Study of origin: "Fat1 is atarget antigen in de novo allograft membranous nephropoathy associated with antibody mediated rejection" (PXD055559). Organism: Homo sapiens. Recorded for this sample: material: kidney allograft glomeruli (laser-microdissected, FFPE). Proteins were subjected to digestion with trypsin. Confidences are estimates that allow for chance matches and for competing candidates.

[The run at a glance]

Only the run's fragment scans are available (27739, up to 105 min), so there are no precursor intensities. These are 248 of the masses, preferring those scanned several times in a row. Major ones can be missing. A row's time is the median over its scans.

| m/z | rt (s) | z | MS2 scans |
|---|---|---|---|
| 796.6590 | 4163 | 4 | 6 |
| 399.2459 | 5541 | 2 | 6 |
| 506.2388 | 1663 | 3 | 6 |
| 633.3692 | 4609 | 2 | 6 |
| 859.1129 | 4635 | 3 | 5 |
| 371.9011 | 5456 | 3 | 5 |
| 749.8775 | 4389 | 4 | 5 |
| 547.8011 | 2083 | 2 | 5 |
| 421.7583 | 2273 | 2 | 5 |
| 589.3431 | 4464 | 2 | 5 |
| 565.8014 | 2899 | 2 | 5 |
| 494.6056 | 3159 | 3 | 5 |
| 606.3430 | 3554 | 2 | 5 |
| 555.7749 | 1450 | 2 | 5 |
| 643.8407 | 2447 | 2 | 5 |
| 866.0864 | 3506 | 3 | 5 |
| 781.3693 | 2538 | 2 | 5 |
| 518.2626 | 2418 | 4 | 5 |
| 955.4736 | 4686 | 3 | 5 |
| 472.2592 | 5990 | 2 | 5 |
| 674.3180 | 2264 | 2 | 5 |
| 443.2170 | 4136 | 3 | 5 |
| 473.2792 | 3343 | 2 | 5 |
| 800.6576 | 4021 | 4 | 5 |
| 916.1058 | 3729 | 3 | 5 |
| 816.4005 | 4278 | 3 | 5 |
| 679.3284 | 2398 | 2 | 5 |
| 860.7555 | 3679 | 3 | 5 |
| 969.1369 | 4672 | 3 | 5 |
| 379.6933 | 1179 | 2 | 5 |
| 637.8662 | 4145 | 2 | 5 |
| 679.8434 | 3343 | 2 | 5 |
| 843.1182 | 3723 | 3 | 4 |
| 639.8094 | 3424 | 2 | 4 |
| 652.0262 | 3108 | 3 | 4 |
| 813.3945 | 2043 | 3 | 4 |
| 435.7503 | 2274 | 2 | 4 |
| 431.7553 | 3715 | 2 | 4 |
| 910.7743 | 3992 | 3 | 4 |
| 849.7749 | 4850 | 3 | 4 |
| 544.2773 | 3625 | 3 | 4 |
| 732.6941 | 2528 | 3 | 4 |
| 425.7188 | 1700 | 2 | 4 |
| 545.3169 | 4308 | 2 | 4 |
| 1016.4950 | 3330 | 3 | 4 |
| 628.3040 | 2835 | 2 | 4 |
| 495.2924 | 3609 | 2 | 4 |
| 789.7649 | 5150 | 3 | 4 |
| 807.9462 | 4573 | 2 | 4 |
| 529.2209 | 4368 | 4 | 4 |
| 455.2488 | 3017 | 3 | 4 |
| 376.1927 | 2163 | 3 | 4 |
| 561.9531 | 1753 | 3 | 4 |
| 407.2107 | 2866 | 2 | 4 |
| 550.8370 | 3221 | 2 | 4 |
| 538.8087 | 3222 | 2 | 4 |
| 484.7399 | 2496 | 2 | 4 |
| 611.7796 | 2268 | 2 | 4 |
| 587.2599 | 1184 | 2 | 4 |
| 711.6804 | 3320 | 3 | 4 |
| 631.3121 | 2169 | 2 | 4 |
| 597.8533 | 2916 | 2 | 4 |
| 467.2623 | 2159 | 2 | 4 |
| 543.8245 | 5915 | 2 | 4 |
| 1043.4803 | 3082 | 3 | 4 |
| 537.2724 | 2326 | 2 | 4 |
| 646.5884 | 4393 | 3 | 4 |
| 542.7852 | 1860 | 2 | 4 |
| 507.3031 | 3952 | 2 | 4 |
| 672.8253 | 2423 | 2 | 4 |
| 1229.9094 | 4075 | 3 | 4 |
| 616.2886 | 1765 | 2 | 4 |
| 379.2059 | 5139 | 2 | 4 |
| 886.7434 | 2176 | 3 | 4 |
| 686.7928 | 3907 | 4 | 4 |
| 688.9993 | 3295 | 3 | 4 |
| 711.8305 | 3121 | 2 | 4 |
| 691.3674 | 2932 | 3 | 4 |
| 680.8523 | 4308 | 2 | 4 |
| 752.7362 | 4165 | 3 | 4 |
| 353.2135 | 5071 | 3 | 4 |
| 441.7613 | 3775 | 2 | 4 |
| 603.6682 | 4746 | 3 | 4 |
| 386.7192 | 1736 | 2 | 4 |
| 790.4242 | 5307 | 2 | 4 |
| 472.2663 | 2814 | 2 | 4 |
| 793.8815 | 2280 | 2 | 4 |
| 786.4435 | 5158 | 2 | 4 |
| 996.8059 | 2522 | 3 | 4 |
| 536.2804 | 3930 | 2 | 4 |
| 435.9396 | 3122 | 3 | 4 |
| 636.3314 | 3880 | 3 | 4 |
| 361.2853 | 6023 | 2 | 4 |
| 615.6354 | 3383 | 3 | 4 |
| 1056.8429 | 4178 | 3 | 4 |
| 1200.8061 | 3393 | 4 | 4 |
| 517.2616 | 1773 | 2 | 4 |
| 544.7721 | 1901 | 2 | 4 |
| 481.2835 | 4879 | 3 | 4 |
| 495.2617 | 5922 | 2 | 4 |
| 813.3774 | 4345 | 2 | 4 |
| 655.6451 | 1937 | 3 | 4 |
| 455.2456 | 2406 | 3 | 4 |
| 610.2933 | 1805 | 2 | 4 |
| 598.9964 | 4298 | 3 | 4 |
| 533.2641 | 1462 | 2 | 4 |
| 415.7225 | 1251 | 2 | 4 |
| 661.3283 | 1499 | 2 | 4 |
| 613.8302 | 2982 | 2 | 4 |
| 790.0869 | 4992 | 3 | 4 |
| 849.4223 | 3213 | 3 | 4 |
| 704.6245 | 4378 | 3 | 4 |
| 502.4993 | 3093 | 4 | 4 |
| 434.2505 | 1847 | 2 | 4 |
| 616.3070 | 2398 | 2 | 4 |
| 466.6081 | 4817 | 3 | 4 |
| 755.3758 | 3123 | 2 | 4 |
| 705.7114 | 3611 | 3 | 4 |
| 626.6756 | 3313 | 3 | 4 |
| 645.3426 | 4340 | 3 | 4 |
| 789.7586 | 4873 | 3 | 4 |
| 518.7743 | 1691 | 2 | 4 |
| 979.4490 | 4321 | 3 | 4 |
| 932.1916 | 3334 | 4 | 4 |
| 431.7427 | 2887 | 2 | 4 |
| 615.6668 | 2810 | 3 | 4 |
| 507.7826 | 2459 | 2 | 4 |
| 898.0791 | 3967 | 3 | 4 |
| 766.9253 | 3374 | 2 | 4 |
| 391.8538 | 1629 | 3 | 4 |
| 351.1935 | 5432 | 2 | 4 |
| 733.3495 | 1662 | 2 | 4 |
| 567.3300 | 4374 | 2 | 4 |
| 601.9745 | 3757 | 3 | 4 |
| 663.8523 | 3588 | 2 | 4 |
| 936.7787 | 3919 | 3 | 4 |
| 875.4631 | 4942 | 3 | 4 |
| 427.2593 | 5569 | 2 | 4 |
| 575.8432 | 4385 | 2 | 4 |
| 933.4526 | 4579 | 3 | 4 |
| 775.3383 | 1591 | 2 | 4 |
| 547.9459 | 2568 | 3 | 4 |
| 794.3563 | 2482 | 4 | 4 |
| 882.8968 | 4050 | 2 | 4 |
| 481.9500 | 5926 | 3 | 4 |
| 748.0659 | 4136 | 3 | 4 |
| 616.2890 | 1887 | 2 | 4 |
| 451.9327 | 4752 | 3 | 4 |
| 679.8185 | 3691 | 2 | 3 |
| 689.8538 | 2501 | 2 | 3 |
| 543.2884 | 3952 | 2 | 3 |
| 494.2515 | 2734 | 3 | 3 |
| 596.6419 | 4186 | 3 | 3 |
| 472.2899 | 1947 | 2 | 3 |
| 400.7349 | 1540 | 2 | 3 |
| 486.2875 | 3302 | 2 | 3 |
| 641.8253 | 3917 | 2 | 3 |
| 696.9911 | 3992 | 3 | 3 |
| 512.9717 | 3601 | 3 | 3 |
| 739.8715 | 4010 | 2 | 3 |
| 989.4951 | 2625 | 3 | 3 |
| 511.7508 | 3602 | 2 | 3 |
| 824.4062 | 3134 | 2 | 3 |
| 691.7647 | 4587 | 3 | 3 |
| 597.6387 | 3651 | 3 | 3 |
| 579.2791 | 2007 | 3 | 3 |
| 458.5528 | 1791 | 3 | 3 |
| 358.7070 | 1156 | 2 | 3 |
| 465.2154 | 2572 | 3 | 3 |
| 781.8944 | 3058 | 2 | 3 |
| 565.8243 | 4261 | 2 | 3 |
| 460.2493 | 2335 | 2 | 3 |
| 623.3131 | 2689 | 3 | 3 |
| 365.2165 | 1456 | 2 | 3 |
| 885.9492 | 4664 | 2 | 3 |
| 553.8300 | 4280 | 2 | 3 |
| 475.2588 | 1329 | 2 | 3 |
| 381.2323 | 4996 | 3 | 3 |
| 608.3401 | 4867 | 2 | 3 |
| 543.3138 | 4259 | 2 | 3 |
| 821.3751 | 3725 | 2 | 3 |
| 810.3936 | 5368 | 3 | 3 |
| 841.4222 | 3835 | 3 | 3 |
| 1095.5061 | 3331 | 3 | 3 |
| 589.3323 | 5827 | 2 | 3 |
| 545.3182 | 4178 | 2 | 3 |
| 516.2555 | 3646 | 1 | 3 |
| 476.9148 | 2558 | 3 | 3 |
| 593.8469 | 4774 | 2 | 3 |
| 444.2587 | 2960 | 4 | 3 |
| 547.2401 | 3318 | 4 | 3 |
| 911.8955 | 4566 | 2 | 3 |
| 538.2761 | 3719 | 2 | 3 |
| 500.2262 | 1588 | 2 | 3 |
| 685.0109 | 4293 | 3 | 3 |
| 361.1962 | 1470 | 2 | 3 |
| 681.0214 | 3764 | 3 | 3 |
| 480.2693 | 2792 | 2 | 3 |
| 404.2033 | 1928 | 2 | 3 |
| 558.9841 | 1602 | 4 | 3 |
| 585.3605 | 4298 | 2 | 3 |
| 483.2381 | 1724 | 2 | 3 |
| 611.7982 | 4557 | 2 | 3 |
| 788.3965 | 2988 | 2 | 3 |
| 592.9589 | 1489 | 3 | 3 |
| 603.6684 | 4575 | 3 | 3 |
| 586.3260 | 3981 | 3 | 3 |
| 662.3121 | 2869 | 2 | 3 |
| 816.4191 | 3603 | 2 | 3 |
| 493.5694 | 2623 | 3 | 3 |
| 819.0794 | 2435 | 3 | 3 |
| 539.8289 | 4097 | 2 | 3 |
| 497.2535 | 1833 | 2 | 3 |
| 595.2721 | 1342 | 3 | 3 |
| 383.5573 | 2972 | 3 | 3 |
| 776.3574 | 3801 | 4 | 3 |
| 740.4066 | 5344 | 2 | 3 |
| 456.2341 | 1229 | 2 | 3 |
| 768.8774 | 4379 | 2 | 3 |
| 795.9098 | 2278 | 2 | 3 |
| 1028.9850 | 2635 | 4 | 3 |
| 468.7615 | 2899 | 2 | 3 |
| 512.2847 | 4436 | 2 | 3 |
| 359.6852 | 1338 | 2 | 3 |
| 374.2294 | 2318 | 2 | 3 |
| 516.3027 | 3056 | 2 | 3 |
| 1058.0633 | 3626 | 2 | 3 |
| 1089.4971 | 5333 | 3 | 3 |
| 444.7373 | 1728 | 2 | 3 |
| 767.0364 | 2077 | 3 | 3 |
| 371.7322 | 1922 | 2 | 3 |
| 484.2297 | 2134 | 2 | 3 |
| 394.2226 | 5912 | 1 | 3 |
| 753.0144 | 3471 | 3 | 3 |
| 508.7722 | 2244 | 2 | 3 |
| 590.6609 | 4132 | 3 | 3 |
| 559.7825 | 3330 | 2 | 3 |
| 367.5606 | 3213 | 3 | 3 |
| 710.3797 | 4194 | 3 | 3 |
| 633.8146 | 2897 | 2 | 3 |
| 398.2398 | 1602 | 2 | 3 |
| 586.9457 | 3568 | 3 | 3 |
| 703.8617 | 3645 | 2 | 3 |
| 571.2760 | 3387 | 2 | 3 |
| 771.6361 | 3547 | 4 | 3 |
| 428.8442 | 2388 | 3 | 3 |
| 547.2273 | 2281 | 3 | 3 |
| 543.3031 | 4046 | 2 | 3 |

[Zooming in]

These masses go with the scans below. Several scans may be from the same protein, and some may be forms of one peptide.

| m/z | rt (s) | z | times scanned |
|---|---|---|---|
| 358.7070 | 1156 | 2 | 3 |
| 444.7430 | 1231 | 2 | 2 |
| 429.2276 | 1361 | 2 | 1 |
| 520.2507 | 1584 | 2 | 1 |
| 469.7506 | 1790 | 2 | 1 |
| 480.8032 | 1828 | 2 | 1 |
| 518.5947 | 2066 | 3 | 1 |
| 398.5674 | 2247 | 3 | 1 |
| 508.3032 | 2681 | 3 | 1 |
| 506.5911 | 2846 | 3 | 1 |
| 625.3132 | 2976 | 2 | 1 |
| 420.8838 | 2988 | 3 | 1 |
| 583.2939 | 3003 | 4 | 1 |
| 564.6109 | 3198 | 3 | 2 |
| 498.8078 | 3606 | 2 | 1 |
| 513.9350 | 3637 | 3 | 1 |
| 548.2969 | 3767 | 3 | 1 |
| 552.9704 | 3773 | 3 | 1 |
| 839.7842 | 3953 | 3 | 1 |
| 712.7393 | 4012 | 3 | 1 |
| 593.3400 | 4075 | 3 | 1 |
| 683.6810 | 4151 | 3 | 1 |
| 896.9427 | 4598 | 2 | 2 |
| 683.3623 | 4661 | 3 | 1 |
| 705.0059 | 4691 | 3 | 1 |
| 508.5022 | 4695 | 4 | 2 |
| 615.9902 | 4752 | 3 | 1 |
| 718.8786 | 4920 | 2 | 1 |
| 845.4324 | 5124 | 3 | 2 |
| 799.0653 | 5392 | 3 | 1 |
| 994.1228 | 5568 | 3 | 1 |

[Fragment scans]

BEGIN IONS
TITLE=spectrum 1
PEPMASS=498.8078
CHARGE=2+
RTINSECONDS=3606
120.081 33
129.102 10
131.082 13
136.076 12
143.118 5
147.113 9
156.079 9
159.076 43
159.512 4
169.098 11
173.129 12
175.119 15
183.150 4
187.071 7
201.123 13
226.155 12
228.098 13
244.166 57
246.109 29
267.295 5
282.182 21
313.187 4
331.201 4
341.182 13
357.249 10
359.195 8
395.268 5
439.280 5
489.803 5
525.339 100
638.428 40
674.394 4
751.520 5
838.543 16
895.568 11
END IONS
Possible identities:
#1 TGSLLPALPK [99%]
Peak labels:
* 147.113 = y1
* 244.166 = y2
* 357.249 = y3
* 525.339 = y5
* 638.428 = y6
* 751.520 = y7
* 838.543 = y8
* 895.568 = y9
* 159.076 = b2
* 246.109 = b3
* 359.195 = b4
* 129.102 = y1-H2O
* 226.155 = y2-H2O
* 439.280 = y9-H2O^2+
* 228.098 = b3-H2O
* 341.182 = b4-H2O
* 131.082 = a2
* 331.201 = a4
* 489.803 = prec-H2O^2+
* 169.098 = internal PA
* 173.129 = internal SL-CO
* 201.123 = internal SL
* 282.182 = internal LPA
* 395.268 = internal LLPA

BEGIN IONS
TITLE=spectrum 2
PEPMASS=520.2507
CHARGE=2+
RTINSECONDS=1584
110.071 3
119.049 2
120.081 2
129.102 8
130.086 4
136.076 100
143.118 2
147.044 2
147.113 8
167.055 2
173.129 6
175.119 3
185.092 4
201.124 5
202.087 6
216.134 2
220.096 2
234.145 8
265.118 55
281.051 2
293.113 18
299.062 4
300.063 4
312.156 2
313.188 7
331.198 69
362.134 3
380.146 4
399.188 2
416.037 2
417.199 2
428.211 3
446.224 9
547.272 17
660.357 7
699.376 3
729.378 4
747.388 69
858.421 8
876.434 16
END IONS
Possible identities:
#1 YESLTDPSK [99%]
Peak labels:
* 147.113 = y1
* 234.145 = y2
* 331.198 = y3
* 446.224 = y4
* 547.272 = y5
* 660.357 = y6
* 747.388 = y7
* 876.434 = y8
* 293.113 = b2
* 380.146 = b3
* 129.102 = y1-H2O
* 130.086 = y1-NH3
* 216.134 = y2-H2O
* 313.188 = y3-H2O
* 428.211 = y4-H2O
* 729.378 = y7-H2O
* 858.421 = y8-H2O
* 362.134 = b3-H2O
* 265.118 = a2
* 173.129 = internal SL-CO
* 185.092 = internal PS
* 201.124 = internal SL
* 417.199 = internal SLTD
* 136.076 = Imm-Y

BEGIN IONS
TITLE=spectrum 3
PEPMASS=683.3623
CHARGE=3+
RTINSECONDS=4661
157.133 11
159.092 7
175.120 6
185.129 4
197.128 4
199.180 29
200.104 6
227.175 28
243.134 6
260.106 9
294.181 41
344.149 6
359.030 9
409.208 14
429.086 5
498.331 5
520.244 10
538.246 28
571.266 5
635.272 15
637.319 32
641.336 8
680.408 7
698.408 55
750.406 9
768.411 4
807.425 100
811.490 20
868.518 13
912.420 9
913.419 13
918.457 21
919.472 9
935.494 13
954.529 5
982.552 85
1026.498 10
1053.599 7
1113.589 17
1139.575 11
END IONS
Possible identities:
#1 LK(me)LEAELGNMQGLVEDFK [70%]
#2 LKLE(me)AELGNMQGLVEDFK [15%]
#3 something else [15%]
The doubt is over which residue is modified.
Peak labels under the best match:
* 294.181 = y2
* 409.208 = y3
* 538.246 = y4
* 637.319 = y5
* 750.406 = y6
* 807.425 = y7
* 935.494 = y8
* 498.331 = b4
* 698.408 = b6
* 811.490 = b7
* 868.518 = b8
* 982.552 = b9
* 1113.589 = b10
* 520.244 = y4-H2O
* 918.457 = y8-NH3
* 680.408 = b6-H2O
* 641.336 = b12-NH3^2+
* 243.134 = internal LE
* 260.106 = internal MQ

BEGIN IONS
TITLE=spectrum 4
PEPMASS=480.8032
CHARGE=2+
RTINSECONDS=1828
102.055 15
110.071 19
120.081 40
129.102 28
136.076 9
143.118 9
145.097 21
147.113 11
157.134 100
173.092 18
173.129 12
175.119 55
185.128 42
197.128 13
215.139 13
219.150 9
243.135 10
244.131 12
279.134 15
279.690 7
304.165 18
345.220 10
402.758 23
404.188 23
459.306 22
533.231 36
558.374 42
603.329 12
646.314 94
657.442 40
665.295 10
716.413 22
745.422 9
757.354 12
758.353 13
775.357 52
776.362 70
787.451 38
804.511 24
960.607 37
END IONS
Possible identities:
#1 GVFVVAAK(me)R [85%]
#2 something else [15%]
Peak labels:
* 175.119 = y1
* 459.306 = y4
* 558.374 = y5
* 279.690 = y5^2+
* 657.442 = y6
* 804.511 = y7
* 402.758 = y7^2+
* 304.165 = b3
* 129.102 = a2
* 120.081 = Imm-F

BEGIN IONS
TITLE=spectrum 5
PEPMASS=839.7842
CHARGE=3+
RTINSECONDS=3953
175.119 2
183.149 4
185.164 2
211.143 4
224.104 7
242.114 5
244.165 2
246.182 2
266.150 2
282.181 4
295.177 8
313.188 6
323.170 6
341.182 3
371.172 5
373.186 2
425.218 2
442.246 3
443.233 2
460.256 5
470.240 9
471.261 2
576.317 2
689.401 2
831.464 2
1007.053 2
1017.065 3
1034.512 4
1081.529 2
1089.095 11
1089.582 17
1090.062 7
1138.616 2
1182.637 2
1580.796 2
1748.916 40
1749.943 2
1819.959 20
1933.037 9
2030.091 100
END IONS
Possible identities:
#1 GPSVFPLAPSSK(me2)STSGGTAALGC(cam)LVK [35%]
#2 something else [65%]
Peak labels:
* 246.182 = y2
* 576.317 = y5
* 689.401 = y6
* 1748.916 = y18
* 1819.959 = y19
* 1933.037 = y20
* 2030.091 = y21
* 1089.095 = y22^2+
* 1138.616 = y23^2+
* 242.114 = b3
* 341.182 = b4
* 224.104 = b3-H2O
* 323.170 = b4-H2O
* 470.240 = b5-H2O
* 313.188 = a4
* 183.149 = internal PL-CO
* 211.143 = internal PL
* 244.165 = internal SK(me2)
* 282.181 = internal PLA

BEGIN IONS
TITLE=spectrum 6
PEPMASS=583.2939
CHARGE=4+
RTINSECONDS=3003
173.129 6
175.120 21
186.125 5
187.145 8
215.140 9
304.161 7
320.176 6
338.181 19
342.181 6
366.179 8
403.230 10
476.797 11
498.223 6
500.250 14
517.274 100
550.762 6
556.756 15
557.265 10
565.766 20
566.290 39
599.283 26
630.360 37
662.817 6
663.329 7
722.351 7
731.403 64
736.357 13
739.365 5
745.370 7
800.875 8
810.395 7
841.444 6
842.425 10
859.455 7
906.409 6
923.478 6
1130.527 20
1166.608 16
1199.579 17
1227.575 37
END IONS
Possible identities:
#1 SLHLDPENHSPPFQTINVER [99%]
Peak labels:
* 175.120 = y1
* 304.161 = y2
* 403.230 = y3
* 517.274 = y4
* 630.360 = y5
* 731.403 = y6
* 859.455 = y7
* 338.181 = b3
* 566.290 = b5
* 1130.527 = b10
* 565.766 = b10^2+
* 1227.575 = b11
* 662.817 = b12^2+
* 736.357 = b13^2+
* 500.250 = y4-NH3
* 841.444 = y7-H2O
* 842.425 = y7-NH3
* 320.176 = b3-H2O
* 556.756 = b10-H2O^2+
* 173.129 = a2
* 1199.579 = a11
* 187.145 = internal TI-CO
* 215.140 = internal TI
* 342.181 = internal PPF
* 366.179 = internal HLD

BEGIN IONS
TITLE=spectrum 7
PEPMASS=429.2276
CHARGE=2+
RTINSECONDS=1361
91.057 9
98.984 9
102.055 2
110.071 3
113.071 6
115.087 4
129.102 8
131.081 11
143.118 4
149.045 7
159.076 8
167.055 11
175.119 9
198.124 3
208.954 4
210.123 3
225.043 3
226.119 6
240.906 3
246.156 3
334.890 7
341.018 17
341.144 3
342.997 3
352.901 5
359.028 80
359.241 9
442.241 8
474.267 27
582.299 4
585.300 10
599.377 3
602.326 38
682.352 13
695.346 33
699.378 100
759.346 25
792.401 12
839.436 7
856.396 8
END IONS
Possible identities:
#1 GTPQDLAR [99%]
Peak labels:
* 175.119 = y1
* 246.156 = y2
* 359.241 = y3
* 474.267 = y4
* 602.326 = y5
* 699.378 = y6
* 159.076 = b2
* 585.300 = y5-NH3
* 682.352 = y6-NH3
* 131.081 = a2
* 198.124 = internal PQ-CO
* 226.119 = internal PQ
* 341.144 = internal PQD

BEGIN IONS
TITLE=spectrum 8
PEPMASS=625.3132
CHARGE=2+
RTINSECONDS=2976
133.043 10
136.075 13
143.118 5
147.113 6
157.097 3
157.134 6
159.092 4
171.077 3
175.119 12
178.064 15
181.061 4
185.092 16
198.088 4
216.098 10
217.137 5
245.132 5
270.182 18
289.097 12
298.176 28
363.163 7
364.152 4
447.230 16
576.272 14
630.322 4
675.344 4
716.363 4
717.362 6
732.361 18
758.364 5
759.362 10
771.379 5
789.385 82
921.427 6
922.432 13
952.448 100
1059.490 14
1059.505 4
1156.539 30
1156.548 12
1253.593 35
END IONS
Possible identities:
#1 (ac)-AAIYGGVEGGGTR [99%]
Peak labels:
* 175.119 = y1
* 447.230 = y5
* 576.272 = y6
* 675.344 = y7
* 732.361 = y8
* 789.385 = y9
* 952.448 = y10
* 185.092 = b2
* 298.176 = b3
* 771.379 = y9-H2O
* 157.097 = a2
* 270.182 = a3
* 198.088 = internal GGT-H2O
* 216.098 = internal GGT
* 136.075 = Imm-Y

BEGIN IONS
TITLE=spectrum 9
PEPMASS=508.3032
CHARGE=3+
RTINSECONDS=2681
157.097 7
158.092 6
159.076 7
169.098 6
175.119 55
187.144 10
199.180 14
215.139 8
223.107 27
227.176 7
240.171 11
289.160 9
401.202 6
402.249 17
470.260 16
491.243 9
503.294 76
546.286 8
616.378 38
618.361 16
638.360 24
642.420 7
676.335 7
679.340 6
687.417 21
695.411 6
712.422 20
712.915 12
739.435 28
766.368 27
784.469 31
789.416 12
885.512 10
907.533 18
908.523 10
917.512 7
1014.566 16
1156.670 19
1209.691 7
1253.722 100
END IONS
Possible identities:
#1 VGIPK(me)ETPALTINR [85%]
#2 something else [15%]
Peak labels:
* 175.119 = y1
* 289.160 = y2
* 402.249 = y3
* 503.294 = y4
* 616.378 = y5
* 687.417 = y6
* 784.469 = y7
* 885.512 = y8
* 1014.566 = y9
* 1156.670 = y10
* 1253.722 = y11
* 712.422 = y13^2+
* 157.097 = b2
* 739.435 = b7
* 907.533 = b9
* 158.092 = y1-NH3
* 618.361 = y11-H2O^2+
* 169.098 = internal PA
* 187.144 = internal LT-CO
* 215.139 = internal LT
* 240.171 = internal PK(me)
* 470.260 = internal PK(me)ET

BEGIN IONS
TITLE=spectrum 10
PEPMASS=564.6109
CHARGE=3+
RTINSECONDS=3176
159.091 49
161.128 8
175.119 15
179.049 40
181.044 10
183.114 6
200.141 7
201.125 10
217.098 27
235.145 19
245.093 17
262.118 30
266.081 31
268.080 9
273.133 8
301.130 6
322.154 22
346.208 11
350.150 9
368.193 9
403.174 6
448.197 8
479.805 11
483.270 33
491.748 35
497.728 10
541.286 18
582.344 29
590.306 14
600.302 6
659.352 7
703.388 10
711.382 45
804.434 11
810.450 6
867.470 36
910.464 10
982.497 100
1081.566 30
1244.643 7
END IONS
Possible identities: unknown

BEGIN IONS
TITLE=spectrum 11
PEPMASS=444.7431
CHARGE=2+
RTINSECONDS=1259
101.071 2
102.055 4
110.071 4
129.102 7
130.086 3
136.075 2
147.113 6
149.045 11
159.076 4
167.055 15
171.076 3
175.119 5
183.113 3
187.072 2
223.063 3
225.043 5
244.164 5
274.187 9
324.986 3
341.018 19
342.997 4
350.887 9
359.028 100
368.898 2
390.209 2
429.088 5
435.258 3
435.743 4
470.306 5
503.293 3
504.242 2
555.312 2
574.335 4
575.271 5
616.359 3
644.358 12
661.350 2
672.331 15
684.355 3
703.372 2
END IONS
Possible identities: unknown

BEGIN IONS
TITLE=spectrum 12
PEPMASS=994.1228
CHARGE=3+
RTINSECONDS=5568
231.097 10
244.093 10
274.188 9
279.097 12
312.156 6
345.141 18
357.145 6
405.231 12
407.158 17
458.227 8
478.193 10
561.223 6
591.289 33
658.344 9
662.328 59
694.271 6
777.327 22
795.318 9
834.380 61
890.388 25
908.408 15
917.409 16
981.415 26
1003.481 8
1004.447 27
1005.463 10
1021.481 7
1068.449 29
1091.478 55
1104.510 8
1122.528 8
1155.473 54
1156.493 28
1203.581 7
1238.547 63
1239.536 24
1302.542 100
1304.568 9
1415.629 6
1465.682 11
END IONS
Possible identities:
#1 YDQATDTILTVTENIFSSM(ox)GDAGEMVR [99%]
Peak labels:
* 274.188 = y2
* 405.231 = y3
* 591.289 = y5
* 662.328 = y6
* 834.380 = y8
* 981.415 = y9
* 1068.449 = y10
* 1155.473 = y11
* 1302.542 = y12
* 1415.629 = y13
* 279.097 = b2
* 407.158 = b3
* 478.193 = b4
* 694.271 = b6
* 795.318 = b7
* 908.408 = b8
* 1021.481 = b9
* 1122.528 = b10
* 1091.478 = y11-CH4SO
* 1238.547 = y12-CH4SO
* 1465.682 = y14-CH4SO
* 561.223 = b5-H2O
* 890.388 = b8-H2O
* 1003.481 = b9-H2O
* 1004.447 = b9-NH3
* 1104.510 = b10-H2O
* 1203.581 = b11-H2O
* 231.097 = internal TE
* 244.093 = internal DQ
* 345.141 = internal TEN
* 458.227 = internal TENI

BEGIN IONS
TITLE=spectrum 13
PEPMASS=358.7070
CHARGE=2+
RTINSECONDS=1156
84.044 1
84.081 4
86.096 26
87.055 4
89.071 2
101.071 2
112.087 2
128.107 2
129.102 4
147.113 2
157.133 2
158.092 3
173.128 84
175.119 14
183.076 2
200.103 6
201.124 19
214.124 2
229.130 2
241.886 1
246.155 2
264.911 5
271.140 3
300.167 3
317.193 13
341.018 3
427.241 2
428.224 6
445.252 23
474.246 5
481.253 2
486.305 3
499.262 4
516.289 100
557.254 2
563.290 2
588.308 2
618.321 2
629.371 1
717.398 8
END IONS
Possible identities:
#1 SLAQAAR [99%]
Peak labels:
* 175.119 = y1
* 246.155 = y2
* 317.193 = y3
* 445.252 = y4
* 516.289 = y5
* 629.371 = y6
* 201.124 = b2
* 158.092 = y1-NH3
* 229.130 = y2-NH3
* 300.167 = y3-NH3
* 427.241 = y4-H2O
* 428.224 = y4-NH3
* 499.262 = y5-NH3
* 173.128 = a2
* 200.103 = internal AQ
* 271.140 = internal AQA
* 84.044 = Imm-Q-NH3
* 86.096 = Imm-L/I
* 101.071 = Imm-Q
* 112.087 = Imm-R-NH3

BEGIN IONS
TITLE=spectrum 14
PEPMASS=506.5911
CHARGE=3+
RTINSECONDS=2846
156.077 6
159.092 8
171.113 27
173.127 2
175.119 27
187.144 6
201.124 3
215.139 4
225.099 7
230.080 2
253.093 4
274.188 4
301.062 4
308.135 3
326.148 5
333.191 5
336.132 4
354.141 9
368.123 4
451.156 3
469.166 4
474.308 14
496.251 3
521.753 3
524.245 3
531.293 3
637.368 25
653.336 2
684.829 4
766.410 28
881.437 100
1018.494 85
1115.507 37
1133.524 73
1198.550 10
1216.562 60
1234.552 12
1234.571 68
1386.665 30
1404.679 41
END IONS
Possible identities:
#1 IGITN(deam)HDEYSLVR [98%]
Peak labels:
* 175.119 = y1
* 274.188 = y2
* 474.308 = y4
* 637.368 = y5
* 766.410 = y6
* 881.437 = y7
* 1018.494 = y8
* 1133.524 = y9
* 1234.571 = y10
* 1404.679 = y12
* 171.113 = b2
* 1115.507 = y9-H2O
* 1216.562 = y10-H2O
* 1386.665 = y12-H2O
* 173.127 = internal SL-CO
* 187.144 = internal IT-CO
* 201.124 = internal SL
* 215.139 = internal IT
* 225.099 = internal N(deam)H-CO
* 253.093 = internal N(deam)H
* 336.132 = internal TN(deam)H-H2O
* 354.141 = internal TN(deam)H
* 368.123 = internal N(deam)HD
* 469.166 = internal TN(deam)HD

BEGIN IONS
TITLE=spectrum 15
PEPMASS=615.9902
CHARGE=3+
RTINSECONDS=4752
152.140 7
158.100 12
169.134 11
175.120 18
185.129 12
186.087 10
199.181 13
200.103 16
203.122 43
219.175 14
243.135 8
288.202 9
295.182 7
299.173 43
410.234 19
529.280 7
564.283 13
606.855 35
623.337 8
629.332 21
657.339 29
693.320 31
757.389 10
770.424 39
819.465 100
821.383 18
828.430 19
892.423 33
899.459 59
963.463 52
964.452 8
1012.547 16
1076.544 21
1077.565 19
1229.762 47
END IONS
Possible identities:
#1 MVGGIAQIIAAQEEM(ox)LR [99%]
Peak labels:
* 175.120 = y1
* 288.202 = y2
* 564.283 = y4
* 693.320 = y5
* 821.383 = y6
* 892.423 = y7
* 963.463 = y8
* 1076.544 = y9
* 529.280 = b6
* 657.339 = b7
* 770.424 = b8
* 757.389 = y6-CH4SO
* 899.459 = y8-CH4SO
* 1012.547 = y9-CH4SO
* 203.122 = a2
* 299.173 = internal GGIA

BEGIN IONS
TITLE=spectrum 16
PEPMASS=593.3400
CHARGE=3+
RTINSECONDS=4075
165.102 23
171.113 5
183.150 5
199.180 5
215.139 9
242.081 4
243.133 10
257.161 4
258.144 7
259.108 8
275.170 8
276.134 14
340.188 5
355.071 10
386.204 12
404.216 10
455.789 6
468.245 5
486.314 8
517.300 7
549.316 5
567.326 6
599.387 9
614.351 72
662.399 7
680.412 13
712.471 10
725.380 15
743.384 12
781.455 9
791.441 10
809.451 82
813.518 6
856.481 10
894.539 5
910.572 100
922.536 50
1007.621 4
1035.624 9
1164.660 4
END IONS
Possible identities:
#1 EIRPALELLEPIEQK [99%]
Peak labels:
* 275.170 = y2
* 404.216 = y3
* 517.300 = y4
* 614.351 = y5
* 743.384 = y6
* 856.481 = y7
* 243.133 = b2
* 567.326 = b5
* 680.412 = b6
* 809.451 = b7
* 922.536 = b8
* 1035.624 = b9
* 1164.660 = b10
* 257.161 = y2-H2O
* 258.144 = y2-NH3
* 386.204 = y3-H2O
* 725.380 = y6-H2O
* 549.316 = b5-H2O
* 662.399 = b6-H2O
* 791.441 = b7-H2O
* 215.139 = a2
* 781.455 = a7
* 894.539 = a8
* 1007.621 = a9
* 340.188 = internal LEP
* 468.245 = internal PIEQ
Probable second peptide in the scan: FQPTLLTLPR (2+), giving b2 276.134, y5 599.387, y6 712.471, y7 813.518, y8 910.572

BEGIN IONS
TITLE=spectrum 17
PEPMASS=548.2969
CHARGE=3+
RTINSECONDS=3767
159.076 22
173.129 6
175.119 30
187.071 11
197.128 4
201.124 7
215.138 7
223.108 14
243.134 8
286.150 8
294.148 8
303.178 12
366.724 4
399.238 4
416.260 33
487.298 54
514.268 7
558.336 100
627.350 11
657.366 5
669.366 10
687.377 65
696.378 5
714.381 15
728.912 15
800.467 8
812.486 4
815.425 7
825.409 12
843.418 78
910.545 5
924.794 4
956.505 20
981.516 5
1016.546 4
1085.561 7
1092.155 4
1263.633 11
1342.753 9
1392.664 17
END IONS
Possible identities:
#1 DANAK(me)LSELEAALQR [85%]
#2 something else [15%]
Peak labels:
* 175.119 = y1
* 303.178 = y2
* 416.260 = y3
* 487.298 = y4
* 558.336 = y5
* 687.377 = y6
* 800.467 = y7
* 1016.546 = y9
* 1342.753 = y12
* 728.912 = y13^2+
* 187.071 = b2
* 514.268 = b5
* 627.350 = b6
* 714.381 = b7
* 843.418 = b8
* 956.505 = b9
* 1085.561 = b10
* 286.150 = y2-NH3
* 399.238 = y3-NH3
* 669.366 = y6-H2O
* 696.378 = b7-H2O
* 825.409 = b8-H2O
* 159.076 = a2
* 815.425 = a8
* 173.129 = internal LS-CO
* 201.124 = internal LS
* 215.138 = internal EL-CO
* 243.134 = internal EL

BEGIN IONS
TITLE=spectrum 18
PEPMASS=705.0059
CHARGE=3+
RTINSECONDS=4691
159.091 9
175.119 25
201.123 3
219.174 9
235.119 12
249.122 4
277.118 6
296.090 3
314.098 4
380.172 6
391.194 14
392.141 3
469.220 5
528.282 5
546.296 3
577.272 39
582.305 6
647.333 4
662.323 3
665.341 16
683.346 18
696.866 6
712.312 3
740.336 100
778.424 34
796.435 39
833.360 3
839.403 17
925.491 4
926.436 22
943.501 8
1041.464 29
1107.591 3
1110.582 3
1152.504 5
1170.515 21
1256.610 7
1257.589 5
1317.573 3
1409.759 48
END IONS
Possible identities:
#1 HPYALTLFEDSVYWTDR [99%]
Peak labels:
* 175.119 = y1
* 391.194 = y3
* 577.272 = y4
* 740.336 = y5
* 839.403 = y6
* 926.436 = y7
* 1041.464 = y8
* 1170.515 = y9
* 1317.573 = y10
* 235.119 = b2
* 469.220 = b4
* 582.305 = b5
* 683.346 = b6
* 796.435 = b7
* 943.501 = b8
* 1152.504 = y9-H2O
* 380.172 = b3-H2O
* 665.341 = b6-H2O
* 778.424 = b7-H2O
* 925.491 = b8-H2O
* 249.122 = internal FE-CO
* 277.118 = internal FE
* 546.296 = internal PYALT
* 159.091 = Imm-W

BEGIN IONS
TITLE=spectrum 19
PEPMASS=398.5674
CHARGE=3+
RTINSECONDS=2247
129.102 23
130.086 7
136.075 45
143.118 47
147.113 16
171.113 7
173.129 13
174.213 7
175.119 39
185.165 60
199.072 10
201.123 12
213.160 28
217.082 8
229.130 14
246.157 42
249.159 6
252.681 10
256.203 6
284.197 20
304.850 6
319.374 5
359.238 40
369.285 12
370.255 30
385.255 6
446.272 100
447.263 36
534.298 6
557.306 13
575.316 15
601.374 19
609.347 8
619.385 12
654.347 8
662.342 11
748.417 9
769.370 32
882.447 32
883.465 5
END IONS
Possible identities:
#1 IK(me)LYSESLAR [85%]
#2 something else [15%]
Peak labels:
* 175.119 = y1
* 246.157 = y2
* 359.238 = y3
* 446.272 = y4
* 575.316 = y5
* 662.342 = y6
* 256.203 = b2
* 369.285 = b3
* 619.385 = b5
* 748.417 = b6
* 229.130 = y2-NH3
* 557.306 = y5-H2O
* 601.374 = b5-H2O
* 173.129 = internal SL-CO
* 199.072 = internal SE-H2O
* 201.123 = internal SL
* 217.082 = internal SE
* 136.075 = Imm-Y

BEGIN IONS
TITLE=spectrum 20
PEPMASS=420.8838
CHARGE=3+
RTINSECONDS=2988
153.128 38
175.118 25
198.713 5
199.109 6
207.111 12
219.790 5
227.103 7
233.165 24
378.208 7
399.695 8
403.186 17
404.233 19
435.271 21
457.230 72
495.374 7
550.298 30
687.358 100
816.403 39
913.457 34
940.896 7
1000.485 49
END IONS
Possible identities:
#1 IFSPEHDIFR [99%]
Peak labels:
* 175.118 = y1
* 435.271 = y3
* 550.298 = y4
* 687.358 = y5
* 816.403 = y6
* 913.457 = y7
* 457.230 = y7^2+
* 1000.485 = y8
* 399.695 = y6-H2O^2+
* 233.165 = a2
* 199.109 = internal PE-CO
* 227.103 = internal PE

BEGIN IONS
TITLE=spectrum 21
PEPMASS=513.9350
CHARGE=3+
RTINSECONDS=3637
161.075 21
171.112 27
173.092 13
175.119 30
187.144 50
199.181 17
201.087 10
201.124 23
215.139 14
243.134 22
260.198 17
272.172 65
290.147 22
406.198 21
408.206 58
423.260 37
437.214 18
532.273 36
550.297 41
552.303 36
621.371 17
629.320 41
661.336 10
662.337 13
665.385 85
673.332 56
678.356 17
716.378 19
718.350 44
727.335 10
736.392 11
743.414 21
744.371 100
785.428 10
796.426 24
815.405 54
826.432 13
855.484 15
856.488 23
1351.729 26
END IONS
Possible identities:
#1 GMLK(me)DNAMLEYLK [70%]
#2 GMLKD(me)NAMLEYLK [10%]
#3 something else [20%]
The doubt is over which residue is modified.
Peak labels under the best match:
* 260.198 = y2
* 423.260 = y3
* 552.303 = y4
* 665.385 = y5
* 796.426 = y6
* 1351.729 = y11
* 673.332 = b6
* 744.371 = b7
* 161.075 = a2
* 716.378 = a7
* 406.198 = internal LEY

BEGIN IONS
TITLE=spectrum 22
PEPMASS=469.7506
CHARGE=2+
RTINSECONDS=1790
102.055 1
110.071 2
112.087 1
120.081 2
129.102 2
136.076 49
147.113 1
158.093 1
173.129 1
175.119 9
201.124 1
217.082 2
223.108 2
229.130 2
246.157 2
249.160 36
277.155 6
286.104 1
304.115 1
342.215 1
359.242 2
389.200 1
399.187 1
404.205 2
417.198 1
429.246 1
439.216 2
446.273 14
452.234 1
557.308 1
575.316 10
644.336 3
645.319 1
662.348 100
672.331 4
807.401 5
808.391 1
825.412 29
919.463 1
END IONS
Compared with scan 19, this peptide measures about 255.19 Da lighter. The peaks in common include scan 19's y1, y2, y3, y4, y5 and y6.
Possible identities:
#1 LYSESLAR [99%]
Peak labels:
* 175.119 = y1
* 246.157 = y2
* 359.242 = y3
* 446.273 = y4
* 575.316 = y5
* 662.348 = y6
* 825.412 = y7
* 277.155 = b2
* 158.093 = y1-NH3
* 229.130 = y2-NH3
* 342.215 = y3-NH3
* 429.246 = y4-NH3
* 557.308 = y5-H2O
* 644.336 = y6-H2O
* 645.319 = y6-NH3
* 807.401 = y7-H2O
* 808.391 = y7-NH3
* 404.205 = y7-H2O^2+
* 249.160 = a2
* 173.129 = internal SL-CO
* 201.124 = internal SL
* 217.082 = internal SE
* 286.104 = internal SES-H2O
* 304.115 = internal SES
* 417.198 = internal SESL
* 102.055 = Imm-E
* 112.087 = Imm-R-NH3
* 136.076 = Imm-Y

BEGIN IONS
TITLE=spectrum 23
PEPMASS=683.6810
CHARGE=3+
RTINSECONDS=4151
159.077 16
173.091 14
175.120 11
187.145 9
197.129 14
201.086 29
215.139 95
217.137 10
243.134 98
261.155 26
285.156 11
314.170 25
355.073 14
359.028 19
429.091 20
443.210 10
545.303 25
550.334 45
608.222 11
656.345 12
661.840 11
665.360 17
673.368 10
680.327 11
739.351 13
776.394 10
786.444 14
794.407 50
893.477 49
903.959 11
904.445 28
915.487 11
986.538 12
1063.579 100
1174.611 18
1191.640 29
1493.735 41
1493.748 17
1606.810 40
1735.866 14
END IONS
Possible identities:
#1 LEAELGNMQGLVEDFK(me)NK [85%]
#2 something else [15%]
Peak labels:
* 261.155 = y2
* 550.334 = y4
* 665.360 = y5
* 794.407 = y6
* 893.477 = y7
* 1063.579 = y9
* 1191.640 = y10
* 661.840 = y11^2+
* 1493.748 = y13
* 1606.810 = y14
* 1735.866 = y15
* 903.959 = y16^2+
* 243.134 = b2
* 314.170 = b3
* 443.210 = b4
* 776.394 = y6-H2O
* 1174.611 = y10-NH3
* 215.139 = a2
* 173.091 = internal EA-CO
* 201.086 = internal EA
* 285.156 = internal LGN

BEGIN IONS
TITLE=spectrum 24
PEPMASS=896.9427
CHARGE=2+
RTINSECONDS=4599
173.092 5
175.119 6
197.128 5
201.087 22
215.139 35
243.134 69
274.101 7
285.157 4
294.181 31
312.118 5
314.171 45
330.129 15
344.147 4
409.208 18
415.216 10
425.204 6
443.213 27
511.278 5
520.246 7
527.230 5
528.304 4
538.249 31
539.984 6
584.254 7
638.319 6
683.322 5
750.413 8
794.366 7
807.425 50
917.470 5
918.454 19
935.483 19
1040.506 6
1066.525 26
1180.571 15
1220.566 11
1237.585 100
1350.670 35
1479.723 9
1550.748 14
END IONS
Compared with scan 23, the neutral mass is about 256.15 Da lighter. The peaks in common include scan 23's b2, b3 and b4. Moved by the same mass: scan 23's y4 to 294.181 (y2 here), y5 to 409.208 (y3 here), y6 to 538.249 (y4 here), y9 to 807.425 (y7 here), y10 to 935.483 (y8 here).
Possible identities:
#1 LEAELGNMQGLVEDFK [99%]
Peak labels:
* 294.181 = y2
* 409.208 = y3
* 538.249 = y4
* 807.425 = y7
* 935.483 = y8
* 1066.525 = y9
* 1180.571 = y10
* 1237.585 = y11
* 1350.670 = y12
* 1479.723 = y13
* 1550.748 = y14
* 243.134 = b2
* 314.171 = b3
* 443.213 = b4
* 917.470 = y8-H2O
* 918.454 = y8-NH3
* 1220.566 = y11-NH3
* 425.204 = b4-H2O
* 215.139 = a2
* 415.216 = a4
* 173.092 = internal EA-CO
* 201.087 = internal EA
* 285.157 = internal LGN
* 312.118 = internal EAE-H2O
* 330.129 = internal EAE
* 344.147 = internal VED

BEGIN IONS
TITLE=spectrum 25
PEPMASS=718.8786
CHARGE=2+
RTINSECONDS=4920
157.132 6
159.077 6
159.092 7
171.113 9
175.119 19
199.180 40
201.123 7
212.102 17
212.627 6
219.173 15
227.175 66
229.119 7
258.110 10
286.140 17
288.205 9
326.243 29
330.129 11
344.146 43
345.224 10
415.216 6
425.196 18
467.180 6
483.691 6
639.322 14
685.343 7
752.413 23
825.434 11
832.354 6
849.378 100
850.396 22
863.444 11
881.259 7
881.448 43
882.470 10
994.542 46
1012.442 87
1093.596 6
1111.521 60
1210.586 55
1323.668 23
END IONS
Possible identities:
#1 IDDVLELYMGIR [99%]
Peak labels:
* 175.119 = y1
* 288.205 = y2
* 345.224 = y3
* 639.322 = y5
* 752.413 = y6
* 881.448 = y7
* 994.542 = y8
* 1093.596 = y9
* 1323.668 = y11
* 229.119 = b2
* 344.146 = b3
* 685.343 = b6
* 863.444 = y7-H2O
* 425.196 = b4-H2O
* 201.123 = a2
* 330.129 = internal DDV

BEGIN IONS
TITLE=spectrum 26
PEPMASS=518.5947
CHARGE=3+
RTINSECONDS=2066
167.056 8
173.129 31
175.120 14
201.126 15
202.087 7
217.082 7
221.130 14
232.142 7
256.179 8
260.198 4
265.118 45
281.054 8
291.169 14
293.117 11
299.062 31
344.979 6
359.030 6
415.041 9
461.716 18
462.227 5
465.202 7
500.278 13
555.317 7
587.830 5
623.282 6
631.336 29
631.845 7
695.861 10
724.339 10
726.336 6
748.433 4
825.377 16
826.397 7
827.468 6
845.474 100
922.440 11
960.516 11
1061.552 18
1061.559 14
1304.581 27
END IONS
Against scan 2, this peptide measures about 514.28 Da heavier. Shared peaks include that scan's b2. Moved by the same mass: scan 2's y2 to 748.433 (y7 here), y3 to 845.474 (y8 here), y4 to 960.516 (y9 here), y5 to 1061.552 (y10 here).
Possible identities:
#1 YESLTDPSK(me)LDSGK [75%]
#2 YESLTDPSKLD(me)SGK [10%]
#3 something else [15%]
The doubt is over which residue is modified.
Peak labels under the best match:
* 291.169 = y3
* 748.433 = y7
* 845.474 = y8
* 960.516 = y9
* 1061.552 = y10
* 587.830 = y11^2+
* 631.336 = y12^2+
* 695.861 = y13^2+
* 293.117 = b2
* 827.468 = y8-H2O
* 265.118 = a2
* 173.129 = internal SL-CO
* 201.126 = internal SL
* 217.082 = internal ES
* 555.317 = internal PSK(me)LD

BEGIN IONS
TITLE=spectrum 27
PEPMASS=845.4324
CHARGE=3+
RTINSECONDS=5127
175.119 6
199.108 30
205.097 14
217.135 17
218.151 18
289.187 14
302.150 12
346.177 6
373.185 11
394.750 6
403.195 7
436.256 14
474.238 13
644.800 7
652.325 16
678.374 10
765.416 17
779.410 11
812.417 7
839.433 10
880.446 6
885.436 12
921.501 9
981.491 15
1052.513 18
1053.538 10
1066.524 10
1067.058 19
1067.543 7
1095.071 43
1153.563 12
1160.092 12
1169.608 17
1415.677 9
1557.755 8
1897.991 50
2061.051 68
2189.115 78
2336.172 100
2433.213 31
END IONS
Possible identities:
#1 TPFGAYGGLLK(me)DFTATDLSEFAAK [85%]
#2 something else [15%]
Peak labels:
* 218.151 = y2
* 289.187 = y3
* 436.256 = y4
* 652.325 = y6
* 765.416 = y7
* 880.446 = y8
* 981.491 = y9
* 1052.513 = y10
* 1153.563 = y11
* 1415.677 = y13
* 1557.755 = y14
* 1897.991 = y18
* 2061.051 = y19
* 2189.115 = y21
* 1095.071 = y21^2+
* 2336.172 = y22
* 2433.213 = y23
* 199.108 = b2
* 346.177 = b3
* 403.195 = b4
* 474.238 = b5
* 885.436 = b17^2+
* 1160.092 = y22-NH3^2+
* 839.433 = prec-H2O^3+
* 205.097 = internal FG
* 302.150 = internal PFG
* 373.185 = internal PFGA

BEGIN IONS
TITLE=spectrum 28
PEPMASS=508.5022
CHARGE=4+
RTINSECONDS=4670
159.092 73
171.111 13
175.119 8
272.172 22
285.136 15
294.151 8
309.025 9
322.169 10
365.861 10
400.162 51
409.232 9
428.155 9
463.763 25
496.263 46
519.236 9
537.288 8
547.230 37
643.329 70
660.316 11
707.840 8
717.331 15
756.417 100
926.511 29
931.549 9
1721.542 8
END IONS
Possible identities:
#1 FHDFLGDSWGILFSHPR [99%]
Peak labels:
* 175.119 = y1
* 272.172 = y2
* 409.232 = y3
* 496.263 = y4
* 643.329 = y5
* 322.169 = y5^2+
* 756.417 = y6
* 926.511 = y8
* 463.763 = y8^2+
* 285.136 = b2
* 400.162 = b3
* 547.230 = b4
* 660.316 = b5
* 717.331 = b6
* 519.236 = a4
* 171.111 = internal LG
* 159.092 = Imm-W

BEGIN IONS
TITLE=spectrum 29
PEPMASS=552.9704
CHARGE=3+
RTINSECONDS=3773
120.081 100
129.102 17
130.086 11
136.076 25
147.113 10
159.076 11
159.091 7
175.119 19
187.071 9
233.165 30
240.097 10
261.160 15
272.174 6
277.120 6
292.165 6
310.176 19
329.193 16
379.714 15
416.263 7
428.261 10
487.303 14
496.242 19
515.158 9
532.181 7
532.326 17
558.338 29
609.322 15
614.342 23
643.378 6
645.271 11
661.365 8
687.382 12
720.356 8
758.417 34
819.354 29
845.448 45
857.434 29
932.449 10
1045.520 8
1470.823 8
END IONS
Relative to scan 17, this peptide measures about 14.02 Da heavier. Shared peaks include that scan's b2, y1, y3, y4, y5 and y6. Moved by the same mass: scan 17's b8 to 857.434.
Possible identities:
#1 DANAK(me2)LSELEAALQR [85%]
#2 something else [15%]
Peak labels:
* 175.119 = y1
* 416.263 = y3
* 487.303 = y4
* 558.338 = y5
* 687.382 = y6
* 643.378 = y11^2+
* 1470.823 = y13
* 187.071 = b2
* 857.434 = b8
* 159.076 = a2

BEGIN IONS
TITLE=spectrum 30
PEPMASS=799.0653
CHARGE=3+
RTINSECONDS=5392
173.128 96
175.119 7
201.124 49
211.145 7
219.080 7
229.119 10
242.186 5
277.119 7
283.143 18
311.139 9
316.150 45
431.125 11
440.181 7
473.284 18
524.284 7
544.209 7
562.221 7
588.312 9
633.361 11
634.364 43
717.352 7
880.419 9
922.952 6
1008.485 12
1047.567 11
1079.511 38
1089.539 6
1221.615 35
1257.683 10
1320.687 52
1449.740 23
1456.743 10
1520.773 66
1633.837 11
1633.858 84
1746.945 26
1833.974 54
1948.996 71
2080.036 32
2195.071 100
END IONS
Possible identities:
#1 SLDMDSIIAEVK(me)AQYEDIANR [90%]
Peak labels:
* 175.119 = y1
* 473.284 = y4
* 588.312 = y5
* 717.352 = y6
* 880.419 = y7
* 1008.485 = y8
* 1079.511 = y9
* 1221.615 = y10
* 1320.687 = y11
* 1449.740 = y12
* 1520.773 = y13
* 1633.858 = y14
* 1746.945 = y15
* 1833.974 = y16
* 1948.996 = y17
* 2080.036 = y18
* 2195.071 = y19
* 201.124 = b2
* 316.150 = b3
* 562.221 = b5
* 1089.539 = y19-NH3^2+
* 544.209 = b5-H2O
* 173.128 = a2
* 229.119 = internal LD
* 242.186 = internal VK(me)

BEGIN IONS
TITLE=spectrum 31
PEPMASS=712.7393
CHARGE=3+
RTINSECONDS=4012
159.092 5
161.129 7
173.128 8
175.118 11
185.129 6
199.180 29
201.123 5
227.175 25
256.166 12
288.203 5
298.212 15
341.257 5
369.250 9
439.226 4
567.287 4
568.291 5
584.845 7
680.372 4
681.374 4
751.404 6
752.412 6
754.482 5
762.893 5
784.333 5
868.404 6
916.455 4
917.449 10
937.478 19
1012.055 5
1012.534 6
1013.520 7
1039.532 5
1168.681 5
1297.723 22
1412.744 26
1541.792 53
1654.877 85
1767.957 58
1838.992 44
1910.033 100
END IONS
Possible identities: unidentified

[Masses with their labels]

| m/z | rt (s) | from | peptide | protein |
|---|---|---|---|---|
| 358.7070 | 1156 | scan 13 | SLAQAAR | TLN1 |
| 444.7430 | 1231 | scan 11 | unassigned | - |
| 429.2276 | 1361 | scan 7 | GTPQDLAR | TLN1 |
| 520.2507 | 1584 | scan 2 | YESLTDPSK | HSP90AA1 (or a close relative) |
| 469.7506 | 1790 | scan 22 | LYSESLAR | GDI2 (or a close relative) |
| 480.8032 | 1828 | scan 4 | GVFVVAAK(me)R | ACAA2 |
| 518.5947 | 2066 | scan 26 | YESLTDPSK(me)LDSGK (site uncertain) | HSP90AA1 (or a close relative) |
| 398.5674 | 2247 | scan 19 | IK(me)LYSESLAR | GDI2 (or a close relative) |
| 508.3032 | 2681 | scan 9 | VGIPK(me)ETPALTINR | ACAA2 |
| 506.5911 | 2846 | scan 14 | IGITN(deam)HDEYSLVR | TLN1 |
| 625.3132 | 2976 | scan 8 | (ac)-AAIYGGVEGGGTR | NAGK |
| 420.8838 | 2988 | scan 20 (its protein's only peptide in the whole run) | IFSPEHDIFR | ACADL (rests on one peptide) |
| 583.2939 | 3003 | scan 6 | SLHLDPENHSPPFQTINVER | LRP2 |
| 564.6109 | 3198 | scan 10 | unassigned | - |
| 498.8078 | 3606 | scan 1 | TGSLLPALPK | LRP2 |
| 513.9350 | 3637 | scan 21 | GMLK(me)DNAMLEYLK (site uncertain) | EZR |
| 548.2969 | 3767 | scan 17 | DANAK(me)LSELEAALQR | KRT8 (or a close relative) |
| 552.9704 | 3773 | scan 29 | DANAK(me2)LSELEAALQR | KRT8 (or a close relative) |
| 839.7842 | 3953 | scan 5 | GPSVFPLAPSSK(me2)STSGGTAALGC(cam)LVK (only a guess) | Immunoglobulin gamma-1 heavy chain (P0DOX5) (or a close relative), if the peptide is right |
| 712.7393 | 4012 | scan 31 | unassigned | - |
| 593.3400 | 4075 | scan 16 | EIRPALELLEPIEQK | GDI2 |
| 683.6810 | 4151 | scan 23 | LEAELGNMQGLVEDFK(me)NK | KRT8 (or a close relative) |
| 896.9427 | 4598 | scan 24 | LEAELGNMQGLVEDFK | KRT8 (or a close relative) |
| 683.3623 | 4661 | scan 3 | LK(me)LEAELGNMQGLVEDFK (site uncertain) | KRT8 (or a close relative) |
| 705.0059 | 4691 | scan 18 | HPYALTLFEDSVYWTDR | LRP2 |
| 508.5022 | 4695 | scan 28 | FHDFLGDSWGILFSHPR | PRDX6 |
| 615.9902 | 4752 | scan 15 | MVGGIAQIIAAQEEM(ox)LR | TLN1 |
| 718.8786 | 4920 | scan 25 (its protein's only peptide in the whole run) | IDDVLELYMGIR | GIPC2 (rests on one peptide) |
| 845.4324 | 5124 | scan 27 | TPFGAYGGLLK(me)DFTATDLSEFAAK | ACAA2 |
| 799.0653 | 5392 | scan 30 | SLDMDSIIAEVK(me)AQYEDIANR | KRT8 (or a close relative) |
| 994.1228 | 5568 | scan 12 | YDQATDTILTVTENIFSSM(ox)GDAGEMVR | TLN1 |

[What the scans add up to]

- Scans 1, 6 and 18: 3 peptides of Low-density lipoprotein receptor-related protein 2 (LRP2, P98164). These scans cover residues 1644-1660, 2400-2419 and 4451-4460 of its 4655 residues.
- Scans 2 and 26: 2 peptides of Heat shock protein HSP 90-alpha (HSP90AA1, P07900). These scans cover residues 61-74 of its 732 residues. Each could also come from a close relative.
- Scans 3, 17, 23, 24, 29 and 30: 5 peptides of Keratin, type II cytoskeletal 8 (KRT8, P05787). These scans cover residues 159-178, 253-273 and 348-362 of its 483 residues.
- Scans 4, 9 and 27: 3 peptides of 3-ketoacyl-CoA thiolase, mitochondrial (ACAA2, P42765). These scans cover residues 6-38 and 77-90 of its 397 residues.
- Scans 7, 12, 13, 14 and 15: 5 peptides of Talin-1 (TLN1, Q9Y490). These scans cover residues 119-131, 798-824, 1130-1136, 1262-1269 and 2494-2510 of its 2541 residues.
- Scans 16, 19 and 22: 3 peptides of Rab GDP dissociation inhibitor beta (GDI2, P50395). These scans cover residues 209-218 and 365-379 of its 445 residues. 2 of the peptides could also come from a close relative.